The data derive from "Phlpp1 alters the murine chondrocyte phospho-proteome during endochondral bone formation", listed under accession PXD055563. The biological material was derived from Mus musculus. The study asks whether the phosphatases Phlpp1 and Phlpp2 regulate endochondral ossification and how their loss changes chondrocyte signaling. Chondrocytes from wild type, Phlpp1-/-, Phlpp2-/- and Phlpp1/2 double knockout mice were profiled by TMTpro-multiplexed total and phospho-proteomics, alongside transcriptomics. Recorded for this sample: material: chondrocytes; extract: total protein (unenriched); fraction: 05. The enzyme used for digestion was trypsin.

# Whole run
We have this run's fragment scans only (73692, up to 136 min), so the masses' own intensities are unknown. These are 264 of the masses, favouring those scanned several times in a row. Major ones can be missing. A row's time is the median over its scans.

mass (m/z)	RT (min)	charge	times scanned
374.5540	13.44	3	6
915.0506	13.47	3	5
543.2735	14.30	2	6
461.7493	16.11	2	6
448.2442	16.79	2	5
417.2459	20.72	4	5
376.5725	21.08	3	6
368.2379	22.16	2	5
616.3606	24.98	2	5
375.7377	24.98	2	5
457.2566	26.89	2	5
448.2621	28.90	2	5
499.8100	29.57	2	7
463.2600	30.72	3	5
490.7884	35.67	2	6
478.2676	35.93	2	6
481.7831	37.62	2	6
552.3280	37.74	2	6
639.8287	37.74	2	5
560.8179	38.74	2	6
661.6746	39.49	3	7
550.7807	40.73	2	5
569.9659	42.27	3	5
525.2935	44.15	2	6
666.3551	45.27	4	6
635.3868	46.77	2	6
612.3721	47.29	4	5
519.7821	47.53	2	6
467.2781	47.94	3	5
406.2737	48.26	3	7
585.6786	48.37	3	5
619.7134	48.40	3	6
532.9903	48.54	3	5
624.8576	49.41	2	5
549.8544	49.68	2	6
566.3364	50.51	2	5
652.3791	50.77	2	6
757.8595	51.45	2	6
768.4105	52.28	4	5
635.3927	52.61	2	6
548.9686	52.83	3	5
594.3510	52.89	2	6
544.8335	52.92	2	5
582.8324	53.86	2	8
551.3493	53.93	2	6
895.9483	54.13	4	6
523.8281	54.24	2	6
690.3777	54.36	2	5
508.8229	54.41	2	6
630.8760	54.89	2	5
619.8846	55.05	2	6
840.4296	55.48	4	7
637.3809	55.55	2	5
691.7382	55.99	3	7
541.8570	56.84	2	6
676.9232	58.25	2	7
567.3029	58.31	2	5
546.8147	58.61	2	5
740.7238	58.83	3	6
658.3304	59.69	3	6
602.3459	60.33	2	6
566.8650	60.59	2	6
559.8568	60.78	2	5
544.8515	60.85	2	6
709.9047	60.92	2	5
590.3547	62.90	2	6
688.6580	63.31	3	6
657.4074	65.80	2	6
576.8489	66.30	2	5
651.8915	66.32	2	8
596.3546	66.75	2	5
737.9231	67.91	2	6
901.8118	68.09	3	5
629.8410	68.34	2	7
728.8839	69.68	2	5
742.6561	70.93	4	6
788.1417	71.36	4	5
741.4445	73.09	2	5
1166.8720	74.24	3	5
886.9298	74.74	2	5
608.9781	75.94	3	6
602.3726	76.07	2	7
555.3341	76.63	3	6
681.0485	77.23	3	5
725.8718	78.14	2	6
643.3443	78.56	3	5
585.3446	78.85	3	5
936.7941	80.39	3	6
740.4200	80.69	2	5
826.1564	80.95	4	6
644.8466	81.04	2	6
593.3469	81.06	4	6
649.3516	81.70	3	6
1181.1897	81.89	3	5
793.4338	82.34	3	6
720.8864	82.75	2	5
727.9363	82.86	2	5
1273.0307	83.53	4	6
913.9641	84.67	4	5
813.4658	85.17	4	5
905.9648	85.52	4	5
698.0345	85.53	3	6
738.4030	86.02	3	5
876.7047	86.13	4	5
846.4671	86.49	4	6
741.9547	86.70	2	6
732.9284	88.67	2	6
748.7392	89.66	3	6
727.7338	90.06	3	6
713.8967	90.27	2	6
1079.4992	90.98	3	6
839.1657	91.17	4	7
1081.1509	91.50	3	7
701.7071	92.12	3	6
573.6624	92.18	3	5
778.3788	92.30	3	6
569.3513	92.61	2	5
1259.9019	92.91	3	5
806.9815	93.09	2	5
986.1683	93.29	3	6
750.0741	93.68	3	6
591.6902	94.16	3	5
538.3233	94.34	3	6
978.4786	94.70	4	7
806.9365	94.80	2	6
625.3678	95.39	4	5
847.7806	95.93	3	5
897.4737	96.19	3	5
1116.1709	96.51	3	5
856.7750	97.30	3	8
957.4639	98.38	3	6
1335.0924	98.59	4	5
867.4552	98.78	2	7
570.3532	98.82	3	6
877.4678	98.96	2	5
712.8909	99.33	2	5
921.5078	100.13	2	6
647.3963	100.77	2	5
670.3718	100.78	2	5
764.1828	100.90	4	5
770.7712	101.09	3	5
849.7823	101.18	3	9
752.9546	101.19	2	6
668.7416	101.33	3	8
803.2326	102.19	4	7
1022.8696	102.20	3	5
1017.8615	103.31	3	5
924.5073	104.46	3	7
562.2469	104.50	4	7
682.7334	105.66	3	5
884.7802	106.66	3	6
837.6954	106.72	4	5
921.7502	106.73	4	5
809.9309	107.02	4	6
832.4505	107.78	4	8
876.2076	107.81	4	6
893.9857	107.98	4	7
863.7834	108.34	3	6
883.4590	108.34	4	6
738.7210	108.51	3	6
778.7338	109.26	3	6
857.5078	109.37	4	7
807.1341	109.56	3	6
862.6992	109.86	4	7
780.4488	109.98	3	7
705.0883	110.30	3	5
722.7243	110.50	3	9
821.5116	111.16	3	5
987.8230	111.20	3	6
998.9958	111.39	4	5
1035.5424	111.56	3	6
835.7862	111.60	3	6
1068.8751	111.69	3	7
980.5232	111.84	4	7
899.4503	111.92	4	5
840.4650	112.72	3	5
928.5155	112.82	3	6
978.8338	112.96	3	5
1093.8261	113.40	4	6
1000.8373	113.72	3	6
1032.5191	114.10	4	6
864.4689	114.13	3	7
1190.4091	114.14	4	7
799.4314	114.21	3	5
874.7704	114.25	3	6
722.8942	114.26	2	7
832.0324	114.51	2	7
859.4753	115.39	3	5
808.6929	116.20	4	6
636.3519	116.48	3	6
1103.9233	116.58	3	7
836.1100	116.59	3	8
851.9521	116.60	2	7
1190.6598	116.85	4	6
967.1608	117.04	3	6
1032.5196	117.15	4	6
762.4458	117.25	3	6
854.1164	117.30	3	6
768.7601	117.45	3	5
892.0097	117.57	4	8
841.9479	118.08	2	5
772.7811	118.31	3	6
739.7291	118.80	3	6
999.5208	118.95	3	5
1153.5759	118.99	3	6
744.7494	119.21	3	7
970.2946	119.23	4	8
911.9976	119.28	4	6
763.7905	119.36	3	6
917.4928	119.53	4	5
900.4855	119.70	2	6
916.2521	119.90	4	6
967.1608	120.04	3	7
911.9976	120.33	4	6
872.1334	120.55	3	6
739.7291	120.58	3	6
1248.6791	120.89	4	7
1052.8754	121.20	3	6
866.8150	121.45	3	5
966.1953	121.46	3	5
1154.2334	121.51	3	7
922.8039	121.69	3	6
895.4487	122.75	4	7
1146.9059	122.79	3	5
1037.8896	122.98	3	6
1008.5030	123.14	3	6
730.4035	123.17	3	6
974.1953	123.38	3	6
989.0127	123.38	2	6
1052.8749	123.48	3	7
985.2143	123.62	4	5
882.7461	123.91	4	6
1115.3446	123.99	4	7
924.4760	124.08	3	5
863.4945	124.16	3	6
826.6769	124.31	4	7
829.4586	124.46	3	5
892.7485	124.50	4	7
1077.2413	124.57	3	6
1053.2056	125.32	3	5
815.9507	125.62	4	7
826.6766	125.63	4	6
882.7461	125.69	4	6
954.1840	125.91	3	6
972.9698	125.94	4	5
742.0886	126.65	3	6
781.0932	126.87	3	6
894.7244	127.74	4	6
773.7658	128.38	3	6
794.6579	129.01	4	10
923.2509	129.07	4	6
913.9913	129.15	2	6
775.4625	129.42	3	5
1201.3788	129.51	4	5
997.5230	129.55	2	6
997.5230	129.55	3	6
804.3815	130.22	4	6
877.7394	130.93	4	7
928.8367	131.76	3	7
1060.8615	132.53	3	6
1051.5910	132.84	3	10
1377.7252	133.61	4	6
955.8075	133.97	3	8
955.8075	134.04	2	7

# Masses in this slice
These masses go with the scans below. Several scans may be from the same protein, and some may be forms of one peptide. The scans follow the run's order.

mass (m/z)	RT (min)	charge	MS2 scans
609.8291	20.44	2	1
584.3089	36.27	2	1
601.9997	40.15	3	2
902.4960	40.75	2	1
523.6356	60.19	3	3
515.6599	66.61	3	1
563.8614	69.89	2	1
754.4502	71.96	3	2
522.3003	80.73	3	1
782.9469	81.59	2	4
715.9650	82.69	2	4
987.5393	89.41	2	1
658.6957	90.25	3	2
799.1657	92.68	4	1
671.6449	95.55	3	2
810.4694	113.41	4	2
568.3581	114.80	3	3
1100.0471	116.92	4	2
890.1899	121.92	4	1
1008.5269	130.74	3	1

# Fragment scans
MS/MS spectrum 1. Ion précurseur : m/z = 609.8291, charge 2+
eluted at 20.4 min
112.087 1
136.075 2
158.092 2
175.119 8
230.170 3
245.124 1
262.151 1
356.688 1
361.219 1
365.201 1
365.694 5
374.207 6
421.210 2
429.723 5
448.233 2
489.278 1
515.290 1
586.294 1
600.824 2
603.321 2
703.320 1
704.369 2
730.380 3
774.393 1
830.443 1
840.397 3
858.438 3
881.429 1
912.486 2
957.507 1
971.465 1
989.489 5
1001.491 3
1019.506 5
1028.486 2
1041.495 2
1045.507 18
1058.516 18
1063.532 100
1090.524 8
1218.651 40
Leading candidate: (+304.21)-GH(+15.99)TNQVSR, fair
From: WD repeat-containing protein 1 (Wdr1, O88342), if the peptide is right
Identified fragments:
* 112.087 = Imm-R-NH3
* 158.092 = y1-NH3
* 175.119 = y1
* 245.124 = y2-NH3
* 262.151 = y2
* 356.688 = b4-H2O++
* 361.219 = y3
* 365.694 = b4++
* 421.210 = b5-NH3++
* 429.723 = b5++
* 489.278 = y4
* 515.290 = b2
* 586.294 = y5-NH3
* 600.824 = precursor-H2O++
* 603.321 = y5
* 704.369 = y6
* 730.380 = b4
* 830.443 = a5
* 840.397 = y7-NH3
* 858.438 = b5
* 957.507 = b6
* 1218.651 = precursor

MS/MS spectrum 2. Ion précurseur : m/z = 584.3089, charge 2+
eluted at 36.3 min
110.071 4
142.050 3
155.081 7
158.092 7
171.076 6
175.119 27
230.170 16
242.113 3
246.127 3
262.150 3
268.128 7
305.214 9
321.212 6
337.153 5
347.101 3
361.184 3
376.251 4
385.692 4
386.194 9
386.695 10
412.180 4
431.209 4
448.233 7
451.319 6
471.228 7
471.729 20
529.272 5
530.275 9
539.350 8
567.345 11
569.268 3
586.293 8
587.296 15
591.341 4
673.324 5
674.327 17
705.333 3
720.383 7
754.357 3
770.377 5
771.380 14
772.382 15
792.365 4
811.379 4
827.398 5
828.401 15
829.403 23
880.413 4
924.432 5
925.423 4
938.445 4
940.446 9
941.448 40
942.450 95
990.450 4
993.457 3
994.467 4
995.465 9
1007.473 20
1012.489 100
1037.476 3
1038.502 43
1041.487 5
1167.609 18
Leading candidate: (+304.21)-ASAGEC(+57.02)LR, good
From: SRSF protein kinase 2 (Srpk2, O54781)
Identified fragments:
* 158.092 = y1-NH3
* 175.119 = y1
* 305.214 = cleaved tag
* 376.251 = b1
* 431.209 = y3-NH3
* 448.233 = y3
* 591.341 = b4
* 705.333 = y6
* 720.383 = b5
* 792.365 = y7
* 880.413 = b6
* 1167.609 = precursor

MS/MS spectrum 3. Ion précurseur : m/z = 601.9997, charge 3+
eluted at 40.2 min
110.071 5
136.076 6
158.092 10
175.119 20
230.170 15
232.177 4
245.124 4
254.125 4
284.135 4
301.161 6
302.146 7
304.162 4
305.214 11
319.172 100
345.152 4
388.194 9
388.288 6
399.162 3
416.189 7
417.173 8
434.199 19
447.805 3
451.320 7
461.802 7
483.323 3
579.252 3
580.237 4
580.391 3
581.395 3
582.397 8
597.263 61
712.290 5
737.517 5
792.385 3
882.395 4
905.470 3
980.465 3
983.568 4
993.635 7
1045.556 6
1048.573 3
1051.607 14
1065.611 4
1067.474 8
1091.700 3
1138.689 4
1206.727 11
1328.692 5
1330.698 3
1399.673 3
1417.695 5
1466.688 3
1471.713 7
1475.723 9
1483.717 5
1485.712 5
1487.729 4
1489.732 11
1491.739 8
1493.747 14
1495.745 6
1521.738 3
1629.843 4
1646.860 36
Leading candidate: (+304.21)-K(+304.21)GQAVDYDGSR, firm
From: Protein disulfide-isomerase A4 (Pdia4, P08003)
Identified fragments:
* 136.076 = Imm-Y
* 158.092 = y1-NH3
* 175.119 = y1
* 245.124 = y2-NH3
* 301.161 = y3-H2O
* 302.146 = y3-NH3
* 305.214 = cleaved tag
* 319.172 = y3
* 416.189 = y4-H2O
* 417.173 = y4-NH3
* 434.199 = y4
* 461.802 = b3++
* 579.252 = y5-H2O
* 580.237 = y5-NH3
* 597.263 = y5
* 712.290 = y6
* 737.517 = b1
* 882.395 = y8
* 993.635 = b4
* 1067.474 = y10

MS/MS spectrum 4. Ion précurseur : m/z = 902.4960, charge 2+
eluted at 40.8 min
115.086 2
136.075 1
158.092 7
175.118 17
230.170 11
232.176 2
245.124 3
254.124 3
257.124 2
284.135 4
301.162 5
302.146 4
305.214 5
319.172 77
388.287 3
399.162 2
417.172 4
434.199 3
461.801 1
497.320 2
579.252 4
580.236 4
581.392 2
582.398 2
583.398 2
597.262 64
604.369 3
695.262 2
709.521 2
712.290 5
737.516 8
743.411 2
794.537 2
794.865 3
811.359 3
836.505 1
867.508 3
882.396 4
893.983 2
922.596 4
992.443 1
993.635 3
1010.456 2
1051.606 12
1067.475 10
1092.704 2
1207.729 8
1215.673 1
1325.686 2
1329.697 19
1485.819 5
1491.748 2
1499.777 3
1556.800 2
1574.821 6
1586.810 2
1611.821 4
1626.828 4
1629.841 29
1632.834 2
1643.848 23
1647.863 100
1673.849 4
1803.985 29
The same neutral mass as scan 3, in a different charge state. Recurring here: scan 3's b4, y1, y3, y4, y5, y6, y8 and y10.
Leading candidate: (+304.21)-K(+304.21)GQAVDYDGSR, firm
From: Protein disulfide-isomerase A4 (Pdia4, P08003)
Identified fragments:
* 136.075 = Imm-Y
* 158.092 = y1-NH3
* 175.118 = y1
* 245.124 = y2-NH3
* 257.124 = internal-GQA
* 301.162 = y3-H2O
* 302.146 = y3-NH3
* 305.214 = cleaved tag
* 319.172 = y3
* 417.172 = y4-NH3
* 434.199 = y4
* 579.252 = y5-H2O
* 580.236 = y5-NH3
* 597.262 = y5
* 604.369 = b6++
* 695.262 = y6-NH3
* 709.521 = a1
* 712.290 = y6
* 737.516 = b1
* 743.411 = b8++
* 794.537 = b2
* 811.359 = y7
* 882.396 = y8
* 893.983 = precursor-NH3++
* 922.596 = b3
* 992.443 = y9-H2O
* 993.635 = b4
* 1010.456 = y9
* 1067.475 = y10
* 1092.704 = b5
* 1207.729 = b6
* 1485.819 = b8
* 1803.985 = precursor

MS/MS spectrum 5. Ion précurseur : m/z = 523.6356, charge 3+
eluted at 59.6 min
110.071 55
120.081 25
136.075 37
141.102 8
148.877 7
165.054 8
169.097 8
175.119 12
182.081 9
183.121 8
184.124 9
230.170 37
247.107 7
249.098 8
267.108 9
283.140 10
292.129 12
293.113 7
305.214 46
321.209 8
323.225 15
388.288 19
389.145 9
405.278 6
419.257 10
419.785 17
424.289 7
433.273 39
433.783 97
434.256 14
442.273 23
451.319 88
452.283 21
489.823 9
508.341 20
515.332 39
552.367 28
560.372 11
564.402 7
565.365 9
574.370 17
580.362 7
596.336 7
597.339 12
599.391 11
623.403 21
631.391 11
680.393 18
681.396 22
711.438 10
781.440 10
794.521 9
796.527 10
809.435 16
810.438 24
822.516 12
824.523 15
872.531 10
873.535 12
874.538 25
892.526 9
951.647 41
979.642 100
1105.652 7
Leading candidate: (+304.21)-FIDEHATK(+304.21), firm
From: Protein disulfide-isomerase A4 (Pdia4, P08003)
Identified fragments:
* 110.071 = Imm-H
* 120.081 = Imm-F
* 305.214 = cleaved tag
* 424.289 = a1
* 451.319 = y1
* 452.283 = b1
* 552.367 = y2
* 565.365 = b2
* 623.403 = y3
* 680.393 = b3
* 781.440 = a4
* 809.435 = b4

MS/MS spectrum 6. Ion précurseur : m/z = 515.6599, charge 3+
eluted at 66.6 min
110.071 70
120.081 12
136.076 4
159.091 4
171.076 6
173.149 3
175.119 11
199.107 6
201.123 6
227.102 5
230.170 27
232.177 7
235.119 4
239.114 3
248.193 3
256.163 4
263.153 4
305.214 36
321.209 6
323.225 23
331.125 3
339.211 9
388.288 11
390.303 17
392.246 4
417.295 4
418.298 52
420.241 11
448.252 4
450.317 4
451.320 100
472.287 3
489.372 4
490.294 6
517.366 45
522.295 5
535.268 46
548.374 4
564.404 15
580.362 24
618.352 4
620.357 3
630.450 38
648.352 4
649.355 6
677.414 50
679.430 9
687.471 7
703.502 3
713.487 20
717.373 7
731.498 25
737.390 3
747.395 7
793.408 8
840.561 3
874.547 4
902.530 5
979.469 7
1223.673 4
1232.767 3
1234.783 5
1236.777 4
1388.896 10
Leading candidate: (+304.21)-LVLTHPEK(+304.21), firm
From: Protein disulfide-isomerase A4 (Pdia4, P08003)
Identified fragments:
* 110.071 = Imm-H
* 199.107 = internal-PE-CO
* 227.102 = internal-PE
* 235.119 = internal-HP
* 239.114 = internal-TH
* 305.214 = cleaved tag
* 339.211 = y3++
* 390.303 = a1
* 418.298 = b1
* 451.320 = y1
* 489.372 = a2
* 517.366 = b2
* 580.362 = y2
* 630.450 = b3
* 677.414 = y3
* 703.502 = a4
* 713.487 = b4-H2O
* 731.498 = b4

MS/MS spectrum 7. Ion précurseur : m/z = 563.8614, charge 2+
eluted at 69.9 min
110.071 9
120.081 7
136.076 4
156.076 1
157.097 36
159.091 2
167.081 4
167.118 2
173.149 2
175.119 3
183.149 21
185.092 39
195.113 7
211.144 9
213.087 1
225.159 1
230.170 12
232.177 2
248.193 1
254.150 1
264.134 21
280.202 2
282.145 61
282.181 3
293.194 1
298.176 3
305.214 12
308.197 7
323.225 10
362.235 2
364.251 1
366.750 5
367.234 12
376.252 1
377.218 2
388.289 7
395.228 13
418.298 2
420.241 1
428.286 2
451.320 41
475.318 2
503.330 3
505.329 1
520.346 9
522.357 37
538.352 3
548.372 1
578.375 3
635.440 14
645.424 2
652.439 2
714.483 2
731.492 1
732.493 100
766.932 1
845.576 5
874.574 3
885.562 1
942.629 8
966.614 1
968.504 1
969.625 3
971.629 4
Leading candidate: SPPIPLAK(+304.21), firm
From: Protein disulfide-isomerase A4 (Pdia4, P08003)
Identified fragments:
* 157.097 = a2
* 167.081 = b2-H2O
* 167.118 = internal-PP-CO
* 183.149 = internal-PI-CO
* 185.092 = b2
* 195.113 = internal-PP
* 211.144 = internal-PI
* 254.150 = a3
* 264.134 = b3-H2O
* 282.145 = b3
* 282.181 = internal-PLA
* 305.214 = cleaved tag
* 308.197 = internal-PPI
* 366.750 = y4++
* 367.234 = a4
* 377.218 = b4-H2O
* 395.228 = b4
* 451.320 = y1
* 505.329 = y2-NH3
* 520.346 = y7++
* 522.357 = y2
* 635.440 = y3
* 714.483 = y4-H2O
* 732.493 = y4
* 845.576 = y5
* 942.629 = y6

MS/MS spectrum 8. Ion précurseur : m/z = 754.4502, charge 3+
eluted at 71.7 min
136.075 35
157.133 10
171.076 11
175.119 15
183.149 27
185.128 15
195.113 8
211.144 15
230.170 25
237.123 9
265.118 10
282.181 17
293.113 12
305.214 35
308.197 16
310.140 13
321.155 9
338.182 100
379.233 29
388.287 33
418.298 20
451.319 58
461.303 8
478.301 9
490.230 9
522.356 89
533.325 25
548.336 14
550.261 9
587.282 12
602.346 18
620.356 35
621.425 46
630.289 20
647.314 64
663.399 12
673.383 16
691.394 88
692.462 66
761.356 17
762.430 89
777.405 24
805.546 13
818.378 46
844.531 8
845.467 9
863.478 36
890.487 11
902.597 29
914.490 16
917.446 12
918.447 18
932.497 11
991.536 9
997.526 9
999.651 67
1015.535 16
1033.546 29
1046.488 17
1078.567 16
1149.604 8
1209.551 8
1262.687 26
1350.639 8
Leading candidate: IASTLK(+304.21)DNDPPIAVAK(+304.21), firm
From: Protein disulfide-isomerase A4 (Pdia4, P08003)
Identified fragments:
* 157.133 = a2
* 185.128 = b2
* 282.181 = internal-PIA
* 305.214 = cleaved tag
* 308.197 = internal-PPI
* 310.140 = internal-DPP
* 379.233 = internal-PPIA
* 451.319 = y1
* 478.301 = internal-PPIAV
* 522.356 = y2
* 621.425 = y3
* 692.462 = y4
* 777.405 = internal-K(+304.21)DND
* 805.546 = y5
* 902.597 = y6
* 999.651 = y7
* 1262.687 = b9

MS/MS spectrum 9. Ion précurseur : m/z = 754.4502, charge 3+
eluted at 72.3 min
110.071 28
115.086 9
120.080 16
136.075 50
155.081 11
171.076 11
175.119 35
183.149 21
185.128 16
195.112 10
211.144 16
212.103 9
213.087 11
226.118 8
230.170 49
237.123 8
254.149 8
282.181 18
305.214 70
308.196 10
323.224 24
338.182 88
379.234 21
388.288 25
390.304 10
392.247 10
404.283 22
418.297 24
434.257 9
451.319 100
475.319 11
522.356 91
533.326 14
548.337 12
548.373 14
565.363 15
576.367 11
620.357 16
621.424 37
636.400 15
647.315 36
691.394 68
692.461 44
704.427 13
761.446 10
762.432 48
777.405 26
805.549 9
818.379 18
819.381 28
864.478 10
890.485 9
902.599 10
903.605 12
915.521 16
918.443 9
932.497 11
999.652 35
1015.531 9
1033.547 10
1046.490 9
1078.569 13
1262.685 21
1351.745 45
Same precursor as scan 8. Shared peaks include that scan's b9, y1, y2, y3, y4, y5, y6 and y7.
Leading candidate: IASTLK(+304.21)DNDPPIAVAK(+304.21), firm
From: Protein disulfide-isomerase A4 (Pdia4, P08003)
Identified fragments:
* 185.128 = b2
* 254.149 = b3-H2O
* 282.181 = internal-PIA
* 305.214 = cleaved tag
* 308.196 = internal-PPI
* 379.234 = internal-PPIA
* 451.319 = y1
* 522.356 = y2
* 621.424 = y3
* 692.461 = y4
* 777.405 = internal-K(+304.21)DND
* 805.549 = y5
* 902.599 = y6
* 903.605 = y6 M+1
* 999.652 = y7
* 1262.685 = b9

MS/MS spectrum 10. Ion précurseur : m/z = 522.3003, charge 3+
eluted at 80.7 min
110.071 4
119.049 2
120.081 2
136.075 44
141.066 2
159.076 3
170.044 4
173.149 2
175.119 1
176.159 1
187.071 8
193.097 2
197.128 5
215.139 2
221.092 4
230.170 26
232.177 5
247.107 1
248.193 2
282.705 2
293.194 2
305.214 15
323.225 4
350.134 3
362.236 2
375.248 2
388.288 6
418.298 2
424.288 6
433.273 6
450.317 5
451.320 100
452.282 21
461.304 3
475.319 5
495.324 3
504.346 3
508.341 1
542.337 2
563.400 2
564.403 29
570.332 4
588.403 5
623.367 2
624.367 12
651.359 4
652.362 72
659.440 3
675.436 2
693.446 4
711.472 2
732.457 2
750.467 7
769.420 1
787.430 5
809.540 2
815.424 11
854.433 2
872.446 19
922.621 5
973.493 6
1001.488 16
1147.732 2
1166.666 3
Leading candidate: (+304.21)-FAEYGEIK(+304.21), firm
From: RNA-binding protein 8A (Rbm8a, Q9CWZ3)
Identified fragments:
* 120.081 = Imm-F
* 136.075 = Imm-Y
* 159.076 = internal-GE-CO
* 187.071 = internal-GE
* 193.097 = internal-YG-CO
* 221.092 = internal-YG
* 282.705 = y2++
* 305.214 = cleaved tag
* 350.134 = internal-EYG
* 424.288 = a1
* 451.320 = y1
* 452.282 = b1
* 495.324 = a2
* 564.403 = y2
* 624.367 = a3
* 652.362 = b3
* 675.436 = y3-H2O
* 693.446 = y3
* 732.457 = y4-H2O
* 750.467 = y4
* 787.430 = a4
* 815.424 = b4
* 854.433 = b5-H2O
* 872.446 = b5
* 973.493 = a6
* 1001.488 = b6

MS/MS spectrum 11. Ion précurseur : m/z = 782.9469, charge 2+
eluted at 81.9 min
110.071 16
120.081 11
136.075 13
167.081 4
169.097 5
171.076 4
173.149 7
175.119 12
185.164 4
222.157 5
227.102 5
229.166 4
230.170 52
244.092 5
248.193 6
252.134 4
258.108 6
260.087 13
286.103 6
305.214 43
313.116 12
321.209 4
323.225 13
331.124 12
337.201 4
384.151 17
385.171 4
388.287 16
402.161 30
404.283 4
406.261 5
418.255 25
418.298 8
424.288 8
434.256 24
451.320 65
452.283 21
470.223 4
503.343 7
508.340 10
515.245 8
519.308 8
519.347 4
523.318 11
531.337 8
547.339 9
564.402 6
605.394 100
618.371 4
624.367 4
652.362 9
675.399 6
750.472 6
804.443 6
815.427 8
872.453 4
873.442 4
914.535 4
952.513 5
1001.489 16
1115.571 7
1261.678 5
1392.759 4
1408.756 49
Same neutral mass as scan 10, at another charge. Recurring here: scan 10's b1, b3, b4, b5, b6, y1, y2 and y4.
Leading candidate: (+304.21)-FAEYGEIK(+304.21), firm
From: RNA-binding protein 8A (Rbm8a, Q9CWZ3)
Identified fragments:
* 120.081 = Imm-F
* 136.075 = Imm-Y
* 305.214 = cleaved tag
* 424.288 = a1
* 451.320 = y1
* 452.283 = b1
* 523.318 = b2
* 564.402 = y2
* 624.367 = a3
* 652.362 = b3
* 750.472 = y4
* 815.427 = b4
* 872.453 = b5
* 1001.489 = b6

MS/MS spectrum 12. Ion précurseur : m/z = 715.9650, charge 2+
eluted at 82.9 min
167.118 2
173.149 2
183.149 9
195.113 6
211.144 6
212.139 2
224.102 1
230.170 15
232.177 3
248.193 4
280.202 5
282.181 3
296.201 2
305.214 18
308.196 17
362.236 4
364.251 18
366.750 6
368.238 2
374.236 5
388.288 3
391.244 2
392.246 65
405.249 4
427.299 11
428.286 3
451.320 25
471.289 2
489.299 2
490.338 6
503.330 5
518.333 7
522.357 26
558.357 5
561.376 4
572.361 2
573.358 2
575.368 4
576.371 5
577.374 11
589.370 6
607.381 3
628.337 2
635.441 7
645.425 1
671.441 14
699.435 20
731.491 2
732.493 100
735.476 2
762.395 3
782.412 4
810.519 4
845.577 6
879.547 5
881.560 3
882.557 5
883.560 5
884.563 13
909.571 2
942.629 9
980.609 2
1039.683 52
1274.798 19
Compared with scan 7, this peptide measures about 304.21 Da heavier. Recurring here: that scan's y1, y2, y3, y4, y4++, y5 and y6. Moved by the same mass: scan 7's b2 to 489.299, b4 to 699.435.
Leading candidate: (+304.21)-SPPIPLAK(+304.21), firm
From: Protein disulfide-isomerase A4 (Pdia4, P08003)
Identified fragments:
* 167.118 = internal-PP-CO
* 183.149 = internal-PI-CO
* 195.113 = internal-PP
* 211.144 = internal-PI
* 282.181 = internal-PLA
* 305.214 = cleaved tag
* 308.196 = internal-PPI
* 364.251 = a1
* 366.750 = y4++
* 392.246 = b1
* 405.249 = internal-PPIP
* 451.320 = y1
* 471.289 = b2-H2O
* 489.299 = b2
* 518.333 = internal-PPIPL
* 522.357 = y2
* 558.357 = a3
* 589.370 = internal-PPIPLA
* 635.441 = y3
* 671.441 = a4
* 699.435 = b4
* 732.493 = y4
* 845.577 = y5
* 909.571 = b6
* 942.629 = y6
* 980.609 = b7
* 1039.683 = y7

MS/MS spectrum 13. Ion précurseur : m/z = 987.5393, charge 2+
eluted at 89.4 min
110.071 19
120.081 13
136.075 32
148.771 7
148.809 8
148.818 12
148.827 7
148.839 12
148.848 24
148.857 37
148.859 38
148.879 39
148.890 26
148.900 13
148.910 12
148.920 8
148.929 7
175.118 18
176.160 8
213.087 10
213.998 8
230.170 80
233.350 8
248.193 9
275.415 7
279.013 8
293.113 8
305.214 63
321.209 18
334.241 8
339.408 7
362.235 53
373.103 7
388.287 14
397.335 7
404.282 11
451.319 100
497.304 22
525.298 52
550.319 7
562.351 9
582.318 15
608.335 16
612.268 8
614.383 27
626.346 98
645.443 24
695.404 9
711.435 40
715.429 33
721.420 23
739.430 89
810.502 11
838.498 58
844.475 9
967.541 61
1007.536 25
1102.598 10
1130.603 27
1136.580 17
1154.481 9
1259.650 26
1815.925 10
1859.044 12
Leading candidate: (+304.21)-GYTLVEYETYK(+304.21), firm
From: RNA-binding protein 8A (Rbm8a, Q9CWZ3)
Identified fragments:
* 136.075 = Imm-Y
* 293.113 = internal-EY
* 305.214 = cleaved tag
* 334.241 = a1
* 362.235 = b1
* 451.319 = y1
* 497.304 = a2
* 525.298 = b2
* 608.335 = b3-H2O
* 614.383 = y2
* 626.346 = b3
* 711.435 = a4
* 715.429 = y3
* 721.420 = b4-H2O
* 739.430 = b4
* 810.502 = a5
* 838.498 = b5
* 844.475 = y4
* 967.541 = b6
* 1007.536 = y5
* 1130.603 = b7
* 1136.580 = y6
* 1259.650 = b8

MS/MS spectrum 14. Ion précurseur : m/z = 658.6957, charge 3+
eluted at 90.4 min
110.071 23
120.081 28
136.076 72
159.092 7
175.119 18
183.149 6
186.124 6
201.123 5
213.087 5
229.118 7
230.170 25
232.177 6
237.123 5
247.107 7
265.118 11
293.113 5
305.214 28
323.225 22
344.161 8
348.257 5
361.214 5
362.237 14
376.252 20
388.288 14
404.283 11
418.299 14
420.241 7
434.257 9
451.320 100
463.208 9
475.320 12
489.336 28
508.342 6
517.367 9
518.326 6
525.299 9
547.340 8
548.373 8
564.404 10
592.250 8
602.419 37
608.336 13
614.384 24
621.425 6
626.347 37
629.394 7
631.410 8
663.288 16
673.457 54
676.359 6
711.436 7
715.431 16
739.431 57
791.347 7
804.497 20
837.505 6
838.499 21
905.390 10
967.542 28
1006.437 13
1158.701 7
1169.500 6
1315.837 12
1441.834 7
Same neutral mass as scan 13, in a different charge state. Shared peaks include scan 13's b2, b3, b4, b5, b6, y1, y2 and y3.
Leading candidate: (+304.21)-GYTLVEYETYK(+304.21), firm
From: RNA-binding protein 8A (Rbm8a, Q9CWZ3)
Identified fragments:
* 136.076 = Imm-Y
* 305.214 = cleaved tag
* 362.237 = b1
* 451.320 = y1
* 525.299 = b2
* 608.336 = b3-H2O
* 614.384 = y2
* 626.347 = b3
* 711.436 = a4
* 715.431 = y3
* 739.431 = b4
* 838.499 = b5
* 967.542 = b6
Further peaks fit a co-eluting peptide: (+304.21)-ALLAMYTNQAEQC(+57.02)R, 3+, precursor 658.34. Ions: y1 175.119, y3 463.208, b2 489.336, y4 592.250, b3 602.419, y5 663.288, b4 673.457, y6 791.347, b5 804.497, y7 905.390, y8 1006.437, y9 1169.500

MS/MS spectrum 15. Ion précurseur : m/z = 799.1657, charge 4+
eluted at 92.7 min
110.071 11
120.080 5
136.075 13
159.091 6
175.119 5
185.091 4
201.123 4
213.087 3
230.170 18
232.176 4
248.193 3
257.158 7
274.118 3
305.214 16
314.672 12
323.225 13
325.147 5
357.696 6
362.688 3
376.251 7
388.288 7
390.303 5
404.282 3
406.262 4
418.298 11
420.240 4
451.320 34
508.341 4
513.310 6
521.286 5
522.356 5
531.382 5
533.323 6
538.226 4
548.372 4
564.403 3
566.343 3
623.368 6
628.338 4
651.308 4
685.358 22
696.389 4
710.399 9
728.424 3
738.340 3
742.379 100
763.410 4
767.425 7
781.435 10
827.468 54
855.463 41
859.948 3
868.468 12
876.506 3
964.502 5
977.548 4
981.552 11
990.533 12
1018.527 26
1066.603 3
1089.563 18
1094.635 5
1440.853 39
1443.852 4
Leading candidate: (+304.21)-AHDGGIYAISWSPDSTHLLSASGDK(+304.21), firm
From: WD repeat-containing protein 1 (Wdr1, O88342)
Identified fragments:
* 110.071 = Imm-H
* 136.075 = Imm-Y
* 159.091 = Imm-W
* 185.091 = internal-SP
* 201.123 = internal-IS
* 213.087 = internal-PD
* 257.158 = b2++
* 274.118 = internal-SW
* 305.214 = cleaved tag
* 314.672 = b3++
* 362.688 = b5-H2O++
* 376.251 = b1
* 451.320 = y1
* 513.310 = b2
* 538.226 = internal-PDSTH
* 566.343 = y2
* 623.368 = y3
* 628.338 = b3
* 651.308 = internal-PDSTHL
* 685.358 = b4
* 710.399 = y4
* 742.379 = b5
* 781.435 = y5
* 827.468 = a6
* 855.463 = b6
* 859.948 = y14++
* 868.468 = y6
* 981.552 = y7
* 990.533 = a7
* 1018.527 = b7
* 1089.563 = b8
* 1094.635 = y8

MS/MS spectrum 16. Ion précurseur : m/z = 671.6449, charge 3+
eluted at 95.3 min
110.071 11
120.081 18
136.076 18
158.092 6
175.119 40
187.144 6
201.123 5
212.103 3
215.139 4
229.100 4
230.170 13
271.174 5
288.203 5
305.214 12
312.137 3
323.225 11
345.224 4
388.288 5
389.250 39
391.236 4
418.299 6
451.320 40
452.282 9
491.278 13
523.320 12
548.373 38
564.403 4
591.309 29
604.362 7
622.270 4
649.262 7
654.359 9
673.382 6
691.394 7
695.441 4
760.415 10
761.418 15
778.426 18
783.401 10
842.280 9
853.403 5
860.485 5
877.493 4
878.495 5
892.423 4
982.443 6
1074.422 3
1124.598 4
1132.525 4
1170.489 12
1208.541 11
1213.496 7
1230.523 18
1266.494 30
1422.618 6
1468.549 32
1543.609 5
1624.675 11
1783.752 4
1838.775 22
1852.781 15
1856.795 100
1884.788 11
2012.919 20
Leading candidate: (+304.21)-FAMEPEEFDSDTLR + a sodium ion in place of a proton (+21.982 Da) (site open), good
From: Protein disulfide-isomerase A4 (Pdia4, P08003)
Identified fragments:
* 120.081 = Imm-F
* 158.092 = y1-NH3
* 175.119 = y1
* 271.174 = y2-NH3
* 288.203 = y2
* 305.214 = cleaved tag
* 389.250 = y3
* 452.282 = b1
* 523.320 = b2
* 591.309 = y5
* 654.359 = b3
* 783.401 = b4
* 853.403 = y7
* 982.443 = y8
* 1213.496 = y10-NH3
* 1230.523 = y10
* 1422.618 = b9
* 1624.675 = b11
* 2012.919 = precursor

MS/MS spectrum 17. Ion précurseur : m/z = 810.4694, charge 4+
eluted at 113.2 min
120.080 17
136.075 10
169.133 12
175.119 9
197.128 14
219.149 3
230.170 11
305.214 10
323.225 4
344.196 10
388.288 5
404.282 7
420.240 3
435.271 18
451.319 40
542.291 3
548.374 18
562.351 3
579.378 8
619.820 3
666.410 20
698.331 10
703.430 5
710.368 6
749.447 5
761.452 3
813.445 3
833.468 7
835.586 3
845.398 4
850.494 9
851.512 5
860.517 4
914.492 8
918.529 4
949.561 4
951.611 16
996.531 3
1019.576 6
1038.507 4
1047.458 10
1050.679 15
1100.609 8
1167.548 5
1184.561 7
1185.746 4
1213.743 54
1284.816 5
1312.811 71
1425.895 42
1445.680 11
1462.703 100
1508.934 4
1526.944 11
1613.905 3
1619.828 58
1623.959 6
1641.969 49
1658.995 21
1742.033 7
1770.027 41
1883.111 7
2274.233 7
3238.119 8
Leading candidate: (+304.21)-VK(+304.21)DVYVITDQIPVFVTM(+15.99)SQK(+304.21), firm
From: Transmembrane glycoprotein NMB (Gpnmb, Q99P91)
Identified fragments:
* 120.080 = Imm-F
* 136.075 = Imm-Y
* 169.133 = internal-PV-CO
* 197.128 = internal-PV
* 305.214 = cleaved tag
* 344.196 = internal-PVF
* 404.282 = b1
* 451.319 = y1
* 562.351 = y2-NH3
* 579.378 = y2
* 666.410 = y3
* 749.447 = y4-CH4SO
* 813.445 = y4
* 850.494 = y5-CH4SO
* 914.492 = y5
* 949.561 = y6-CH4SO
* 951.611 = b3
* 996.531 = y6-NH3
* 1050.679 = b4
* 1185.746 = a5
* 1213.743 = b5
* 1284.816 = a6
* 1312.811 = b6
* 1425.895 = b7
* 1508.934 = b8-H2O
* 1526.944 = b8
* 1623.959 = b9-H2O
* 1641.969 = b9
* 1742.033 = a10
* 1770.027 = b10
* 1883.111 = b11

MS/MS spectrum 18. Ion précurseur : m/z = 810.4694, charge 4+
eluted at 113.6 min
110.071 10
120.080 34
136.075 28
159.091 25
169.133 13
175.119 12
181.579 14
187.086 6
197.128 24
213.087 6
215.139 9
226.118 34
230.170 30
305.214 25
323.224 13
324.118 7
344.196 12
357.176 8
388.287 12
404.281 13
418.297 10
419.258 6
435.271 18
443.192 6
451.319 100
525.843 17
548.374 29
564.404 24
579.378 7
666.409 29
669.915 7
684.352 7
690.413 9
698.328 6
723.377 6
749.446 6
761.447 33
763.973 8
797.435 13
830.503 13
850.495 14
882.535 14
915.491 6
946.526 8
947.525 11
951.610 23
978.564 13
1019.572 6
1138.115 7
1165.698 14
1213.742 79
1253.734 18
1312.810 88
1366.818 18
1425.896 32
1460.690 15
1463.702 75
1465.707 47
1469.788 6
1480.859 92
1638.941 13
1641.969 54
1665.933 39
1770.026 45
Same precursor as scan 17 and at about the same time. The peaks in common include scan 17's b5, b6, b7, b9, b10, y1, y2 and y3.
Leading candidate: (+304.21)-VK(+304.21)DVYVITDQIPVFVTM(+15.99)SQK(+304.21), firm
From: Transmembrane glycoprotein NMB (Gpnmb, Q99P91)
Identified fragments:
* 120.080 = Imm-F
* 136.075 = Imm-Y
* 305.214 = cleaved tag
* 344.196 = internal-PVF
* 357.176 = internal-DQI
* 404.281 = b1
* 451.319 = y1
* 525.843 = b4++
* 579.378 = y2
* 666.409 = y3
* 749.446 = y4-CH4SO
* 763.973 = b8++
* 850.495 = y5-CH4SO
* 951.610 = b3
* 1213.742 = b5
* 1312.810 = b6
* 1425.896 = b7
* 1641.969 = b9
* 1770.026 = b10
Further peaks fit a co-eluting peptide: (+304.21)-K(+304.21)VNESSLNWPQLENIGNFIK(+304.21), 4+, precursor 811.46. Ions: y2 564.404, y5 882.535, b6 1253.734, b7 1366.818, b8 1480.859

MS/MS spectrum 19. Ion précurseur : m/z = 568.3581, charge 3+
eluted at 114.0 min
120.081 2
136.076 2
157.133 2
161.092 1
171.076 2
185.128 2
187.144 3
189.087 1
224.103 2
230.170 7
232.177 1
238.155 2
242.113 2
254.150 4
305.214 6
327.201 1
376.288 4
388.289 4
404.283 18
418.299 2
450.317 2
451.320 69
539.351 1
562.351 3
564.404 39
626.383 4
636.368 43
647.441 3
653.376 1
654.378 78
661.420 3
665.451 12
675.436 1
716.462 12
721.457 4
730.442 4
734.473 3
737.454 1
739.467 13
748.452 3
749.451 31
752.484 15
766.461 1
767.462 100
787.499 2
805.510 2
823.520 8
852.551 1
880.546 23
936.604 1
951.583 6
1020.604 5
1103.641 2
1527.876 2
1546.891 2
Leading candidate: (+304.21)-VYSILASTLK(+304.21), firm
From: WD repeat-containing protein 1 (Wdr1, O88342)
Identified fragments:
* 136.076 = Imm-Y
* 157.133 = internal-LA-CO
* 161.092 = internal-ST-CO
* 171.076 = internal-ST-H2O
* 185.128 = internal-LA
* 189.087 = internal-ST
* 305.214 = cleaved tag
* 376.288 = a1
* 404.283 = b1
* 451.320 = y1
* 539.351 = a2
* 562.351 = precursor-H2O+++
* 564.404 = y2
* 626.383 = a3
* 636.368 = b3-H2O
* 647.441 = y3-H2O
* 654.378 = b3
* 665.451 = y3
* 734.473 = y4-H2O
* 739.467 = a4
* 749.451 = b4-H2O
* 752.484 = y4
* 767.462 = b4
* 805.510 = y5-H2O
* 823.520 = y5
* 852.551 = a5
* 880.546 = b5
* 936.604 = y6
* 951.583 = b6
* 1020.604 = b7-H2O

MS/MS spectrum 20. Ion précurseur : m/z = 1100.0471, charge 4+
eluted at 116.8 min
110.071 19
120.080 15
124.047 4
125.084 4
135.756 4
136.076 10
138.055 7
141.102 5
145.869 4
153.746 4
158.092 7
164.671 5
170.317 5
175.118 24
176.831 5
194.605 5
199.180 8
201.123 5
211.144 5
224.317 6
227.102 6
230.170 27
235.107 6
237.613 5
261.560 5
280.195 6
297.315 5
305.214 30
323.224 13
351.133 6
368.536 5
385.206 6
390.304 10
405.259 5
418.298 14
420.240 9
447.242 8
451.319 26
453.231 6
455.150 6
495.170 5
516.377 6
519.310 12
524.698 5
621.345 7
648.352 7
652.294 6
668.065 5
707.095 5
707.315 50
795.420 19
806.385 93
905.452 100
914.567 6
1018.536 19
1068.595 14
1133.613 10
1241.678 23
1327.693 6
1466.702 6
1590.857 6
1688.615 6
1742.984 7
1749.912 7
Leading candidate: (+304.21)-DGDDVVIIGLFQGDGDPAYLQYQDAAN(+0.98)NLREDYK(+304.21), tentative
From: Protein disulfide-isomerase A4 (Pdia4, P08003), if the peptide is right
Identified fragments:
* 120.080 = Imm-F
* 136.076 = Imm-Y
* 235.107 = internal-AY
* 305.214 = cleaved tag
* 420.240 = b1
* 451.319 = y1
* 621.345 = y7++
* 707.315 = b4
* 806.385 = b5
* 905.452 = b6
* 1018.536 = b7
* 1241.678 = y7

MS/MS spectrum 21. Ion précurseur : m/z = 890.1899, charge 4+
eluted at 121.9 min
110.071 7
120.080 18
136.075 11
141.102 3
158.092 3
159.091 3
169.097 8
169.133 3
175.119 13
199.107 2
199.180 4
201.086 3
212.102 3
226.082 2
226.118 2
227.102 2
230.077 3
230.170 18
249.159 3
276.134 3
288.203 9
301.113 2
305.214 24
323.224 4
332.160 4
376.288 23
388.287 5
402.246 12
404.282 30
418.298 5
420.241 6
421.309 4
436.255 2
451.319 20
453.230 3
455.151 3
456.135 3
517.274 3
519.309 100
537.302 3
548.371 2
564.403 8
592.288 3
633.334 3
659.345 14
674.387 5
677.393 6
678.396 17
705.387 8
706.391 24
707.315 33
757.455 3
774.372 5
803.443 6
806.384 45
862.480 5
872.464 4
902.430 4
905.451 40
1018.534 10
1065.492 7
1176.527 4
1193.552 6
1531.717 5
Leading candidate: (+304.21)-DGDDVVIIGLFQGDGDPAYLQYQDAAN(+0.98)NLR, good
From: Protein disulfide-isomerase A4 (Pdia4, P08003)
Identified fragments:
* 120.080 = Imm-F
* 136.075 = Imm-Y
* 158.092 = y1-NH3
* 175.119 = y1
* 230.077 = internal-GDG
* 288.203 = y2
* 301.113 = internal-QGD
* 305.214 = cleaved tag
* 332.160 = internal-PAY
* 402.246 = y3
* 420.241 = b1
* 517.274 = y4
* 592.288 = b3
* 659.345 = y6
* 707.315 = b4
* 774.372 = y7
* 806.384 = b5
* 902.430 = y8
* 905.451 = b6
* 1018.534 = b7
* 1065.492 = y9
* 1176.527 = y10-NH3
* 1193.552 = y10

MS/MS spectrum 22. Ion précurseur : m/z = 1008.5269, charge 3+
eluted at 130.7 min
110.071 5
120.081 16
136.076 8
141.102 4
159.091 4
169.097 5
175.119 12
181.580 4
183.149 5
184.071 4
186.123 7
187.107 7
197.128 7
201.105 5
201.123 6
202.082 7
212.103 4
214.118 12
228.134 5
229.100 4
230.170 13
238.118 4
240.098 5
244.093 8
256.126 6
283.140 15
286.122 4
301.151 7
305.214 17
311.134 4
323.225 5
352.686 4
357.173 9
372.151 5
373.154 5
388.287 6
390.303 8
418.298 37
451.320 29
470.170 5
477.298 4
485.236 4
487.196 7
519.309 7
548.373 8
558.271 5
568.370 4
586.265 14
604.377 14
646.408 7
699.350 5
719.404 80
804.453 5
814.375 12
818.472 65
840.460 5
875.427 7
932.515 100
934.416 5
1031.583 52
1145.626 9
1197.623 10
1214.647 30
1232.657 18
Leading candidate: (+304.21)-IWDVNVNSVVSTFPMGSNVLDQQLG, good
From: WD repeat-containing protein 1 (Wdr1, O88342)
Identified fragments:
* 120.081 = Imm-F
* 159.091 = Imm-W
* 169.097 = internal-SV-H2O
* 184.071 = internal-NS-H2O
* 186.123 = internal-VN-CO
* 187.107 = internal-SV
* 201.105 = internal-PM-CO
* 202.082 = internal-NS
* 214.118 = internal-VN
* 229.100 = internal-PM
* 244.093 = internal-DQ
* 283.140 = internal-VNS-H2O
* 286.122 = internal-PMG
* 301.151 = internal-VNS
* 305.214 = cleaved tag
* 372.151 = internal-DQQ
* 373.154 = internal-PMGS
* 390.303 = a1
* 418.298 = b1
* 485.236 = internal-LDQQ
* 487.196 = internal-PMGSN
* 586.265 = internal-PMGSNV
* 604.377 = b2
* 719.404 = b3
* 818.472 = b4
* 932.515 = b5
* 1031.583 = b6
* 1145.626 = b7
* 1214.647 = b8-H2O
* 1232.657 = b8

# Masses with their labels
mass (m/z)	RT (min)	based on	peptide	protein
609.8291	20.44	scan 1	(+304.21)-GH(+15.99)TNQVSR (uncertain)	Wdr1, if the peptide is right
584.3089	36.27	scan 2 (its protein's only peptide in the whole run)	(+304.21)-ASAGEC(+57.02)LR	Srpk2 (rests on one peptide)
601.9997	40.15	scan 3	(+304.21)-K(+304.21)GQAVDYDGSR	Pdia4
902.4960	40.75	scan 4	(+304.21)-K(+304.21)GQAVDYDGSR	Pdia4
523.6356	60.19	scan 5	(+304.21)-FIDEHATK(+304.21)	Pdia4
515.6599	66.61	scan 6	(+304.21)-LVLTHPEK(+304.21)	Pdia4
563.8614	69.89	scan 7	SPPIPLAK(+304.21)	Pdia4
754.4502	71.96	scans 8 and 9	IASTLK(+304.21)DNDPPIAVAK(+304.21)	Pdia4
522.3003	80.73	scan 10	(+304.21)-FAEYGEIK(+304.21)	Rbm8a
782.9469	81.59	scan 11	(+304.21)-FAEYGEIK(+304.21)	Rbm8a
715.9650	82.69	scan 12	(+304.21)-SPPIPLAK(+304.21)	Pdia4
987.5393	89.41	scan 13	(+304.21)-GYTLVEYETYK(+304.21)	Rbm8a
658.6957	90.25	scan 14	(+304.21)-GYTLVEYETYK(+304.21)	Rbm8a
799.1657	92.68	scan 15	(+304.21)-AHDGGIYAISWSPDSTHLLSASGDK(+304.21)	Wdr1
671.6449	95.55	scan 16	(+304.21)-FAMEPEEFDSDTLR and a sodium ion in place of a proton (+21.982 Da), position not fixed by the fragments	Pdia4
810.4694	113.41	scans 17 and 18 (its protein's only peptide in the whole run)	(+304.21)-VK(+304.21)DVYVITDQIPVFVTM(+15.99)SQK(+304.21)	Gpnmb (rests on one peptide)
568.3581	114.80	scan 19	(+304.21)-VYSILASTLK(+304.21)	Wdr1
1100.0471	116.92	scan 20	(+304.21)-DGDDVVIIGLFQGDGDPAYLQYQDAAN(+0.98)NLREDYK(+304.21) (only a guess)	Pdia4, if the peptide is right
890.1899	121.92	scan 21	(+304.21)-DGDDVVIIGLFQGDGDPAYLQYQDAAN(+0.98)NLR	Pdia4
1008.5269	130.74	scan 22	(+304.21)-IWDVNVNSVVSTFPMGSNVLDQQLG	Wdr1

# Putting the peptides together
- Scans 3, 4, 5, 6, 7, 8, 9, 12, 16 and 21: 7 peptides of Protein disulfide-isomerase A4 (Pdia4, P08003). These scans cover residues 97-112, 138-148, 220-227, 295-324, 348-355, 479-492 and 623-630 of its 638 residues. Scan 20 may belong here too.
- Scans 10, 11, 13 and 14: 2 peptides of RNA-binding protein 8A (Rbm8a, Q9CWZ3). These scans cover residues 93-100 and 115-125 of its 174 residues.
- Scans 15, 19 and 22: 3 peptides of WD repeat-containing protein 1 (Wdr1, O88342). These scans cover residues 232-256, 260-284 and 471-480 of its 606 residues. Scan 1 may belong here too.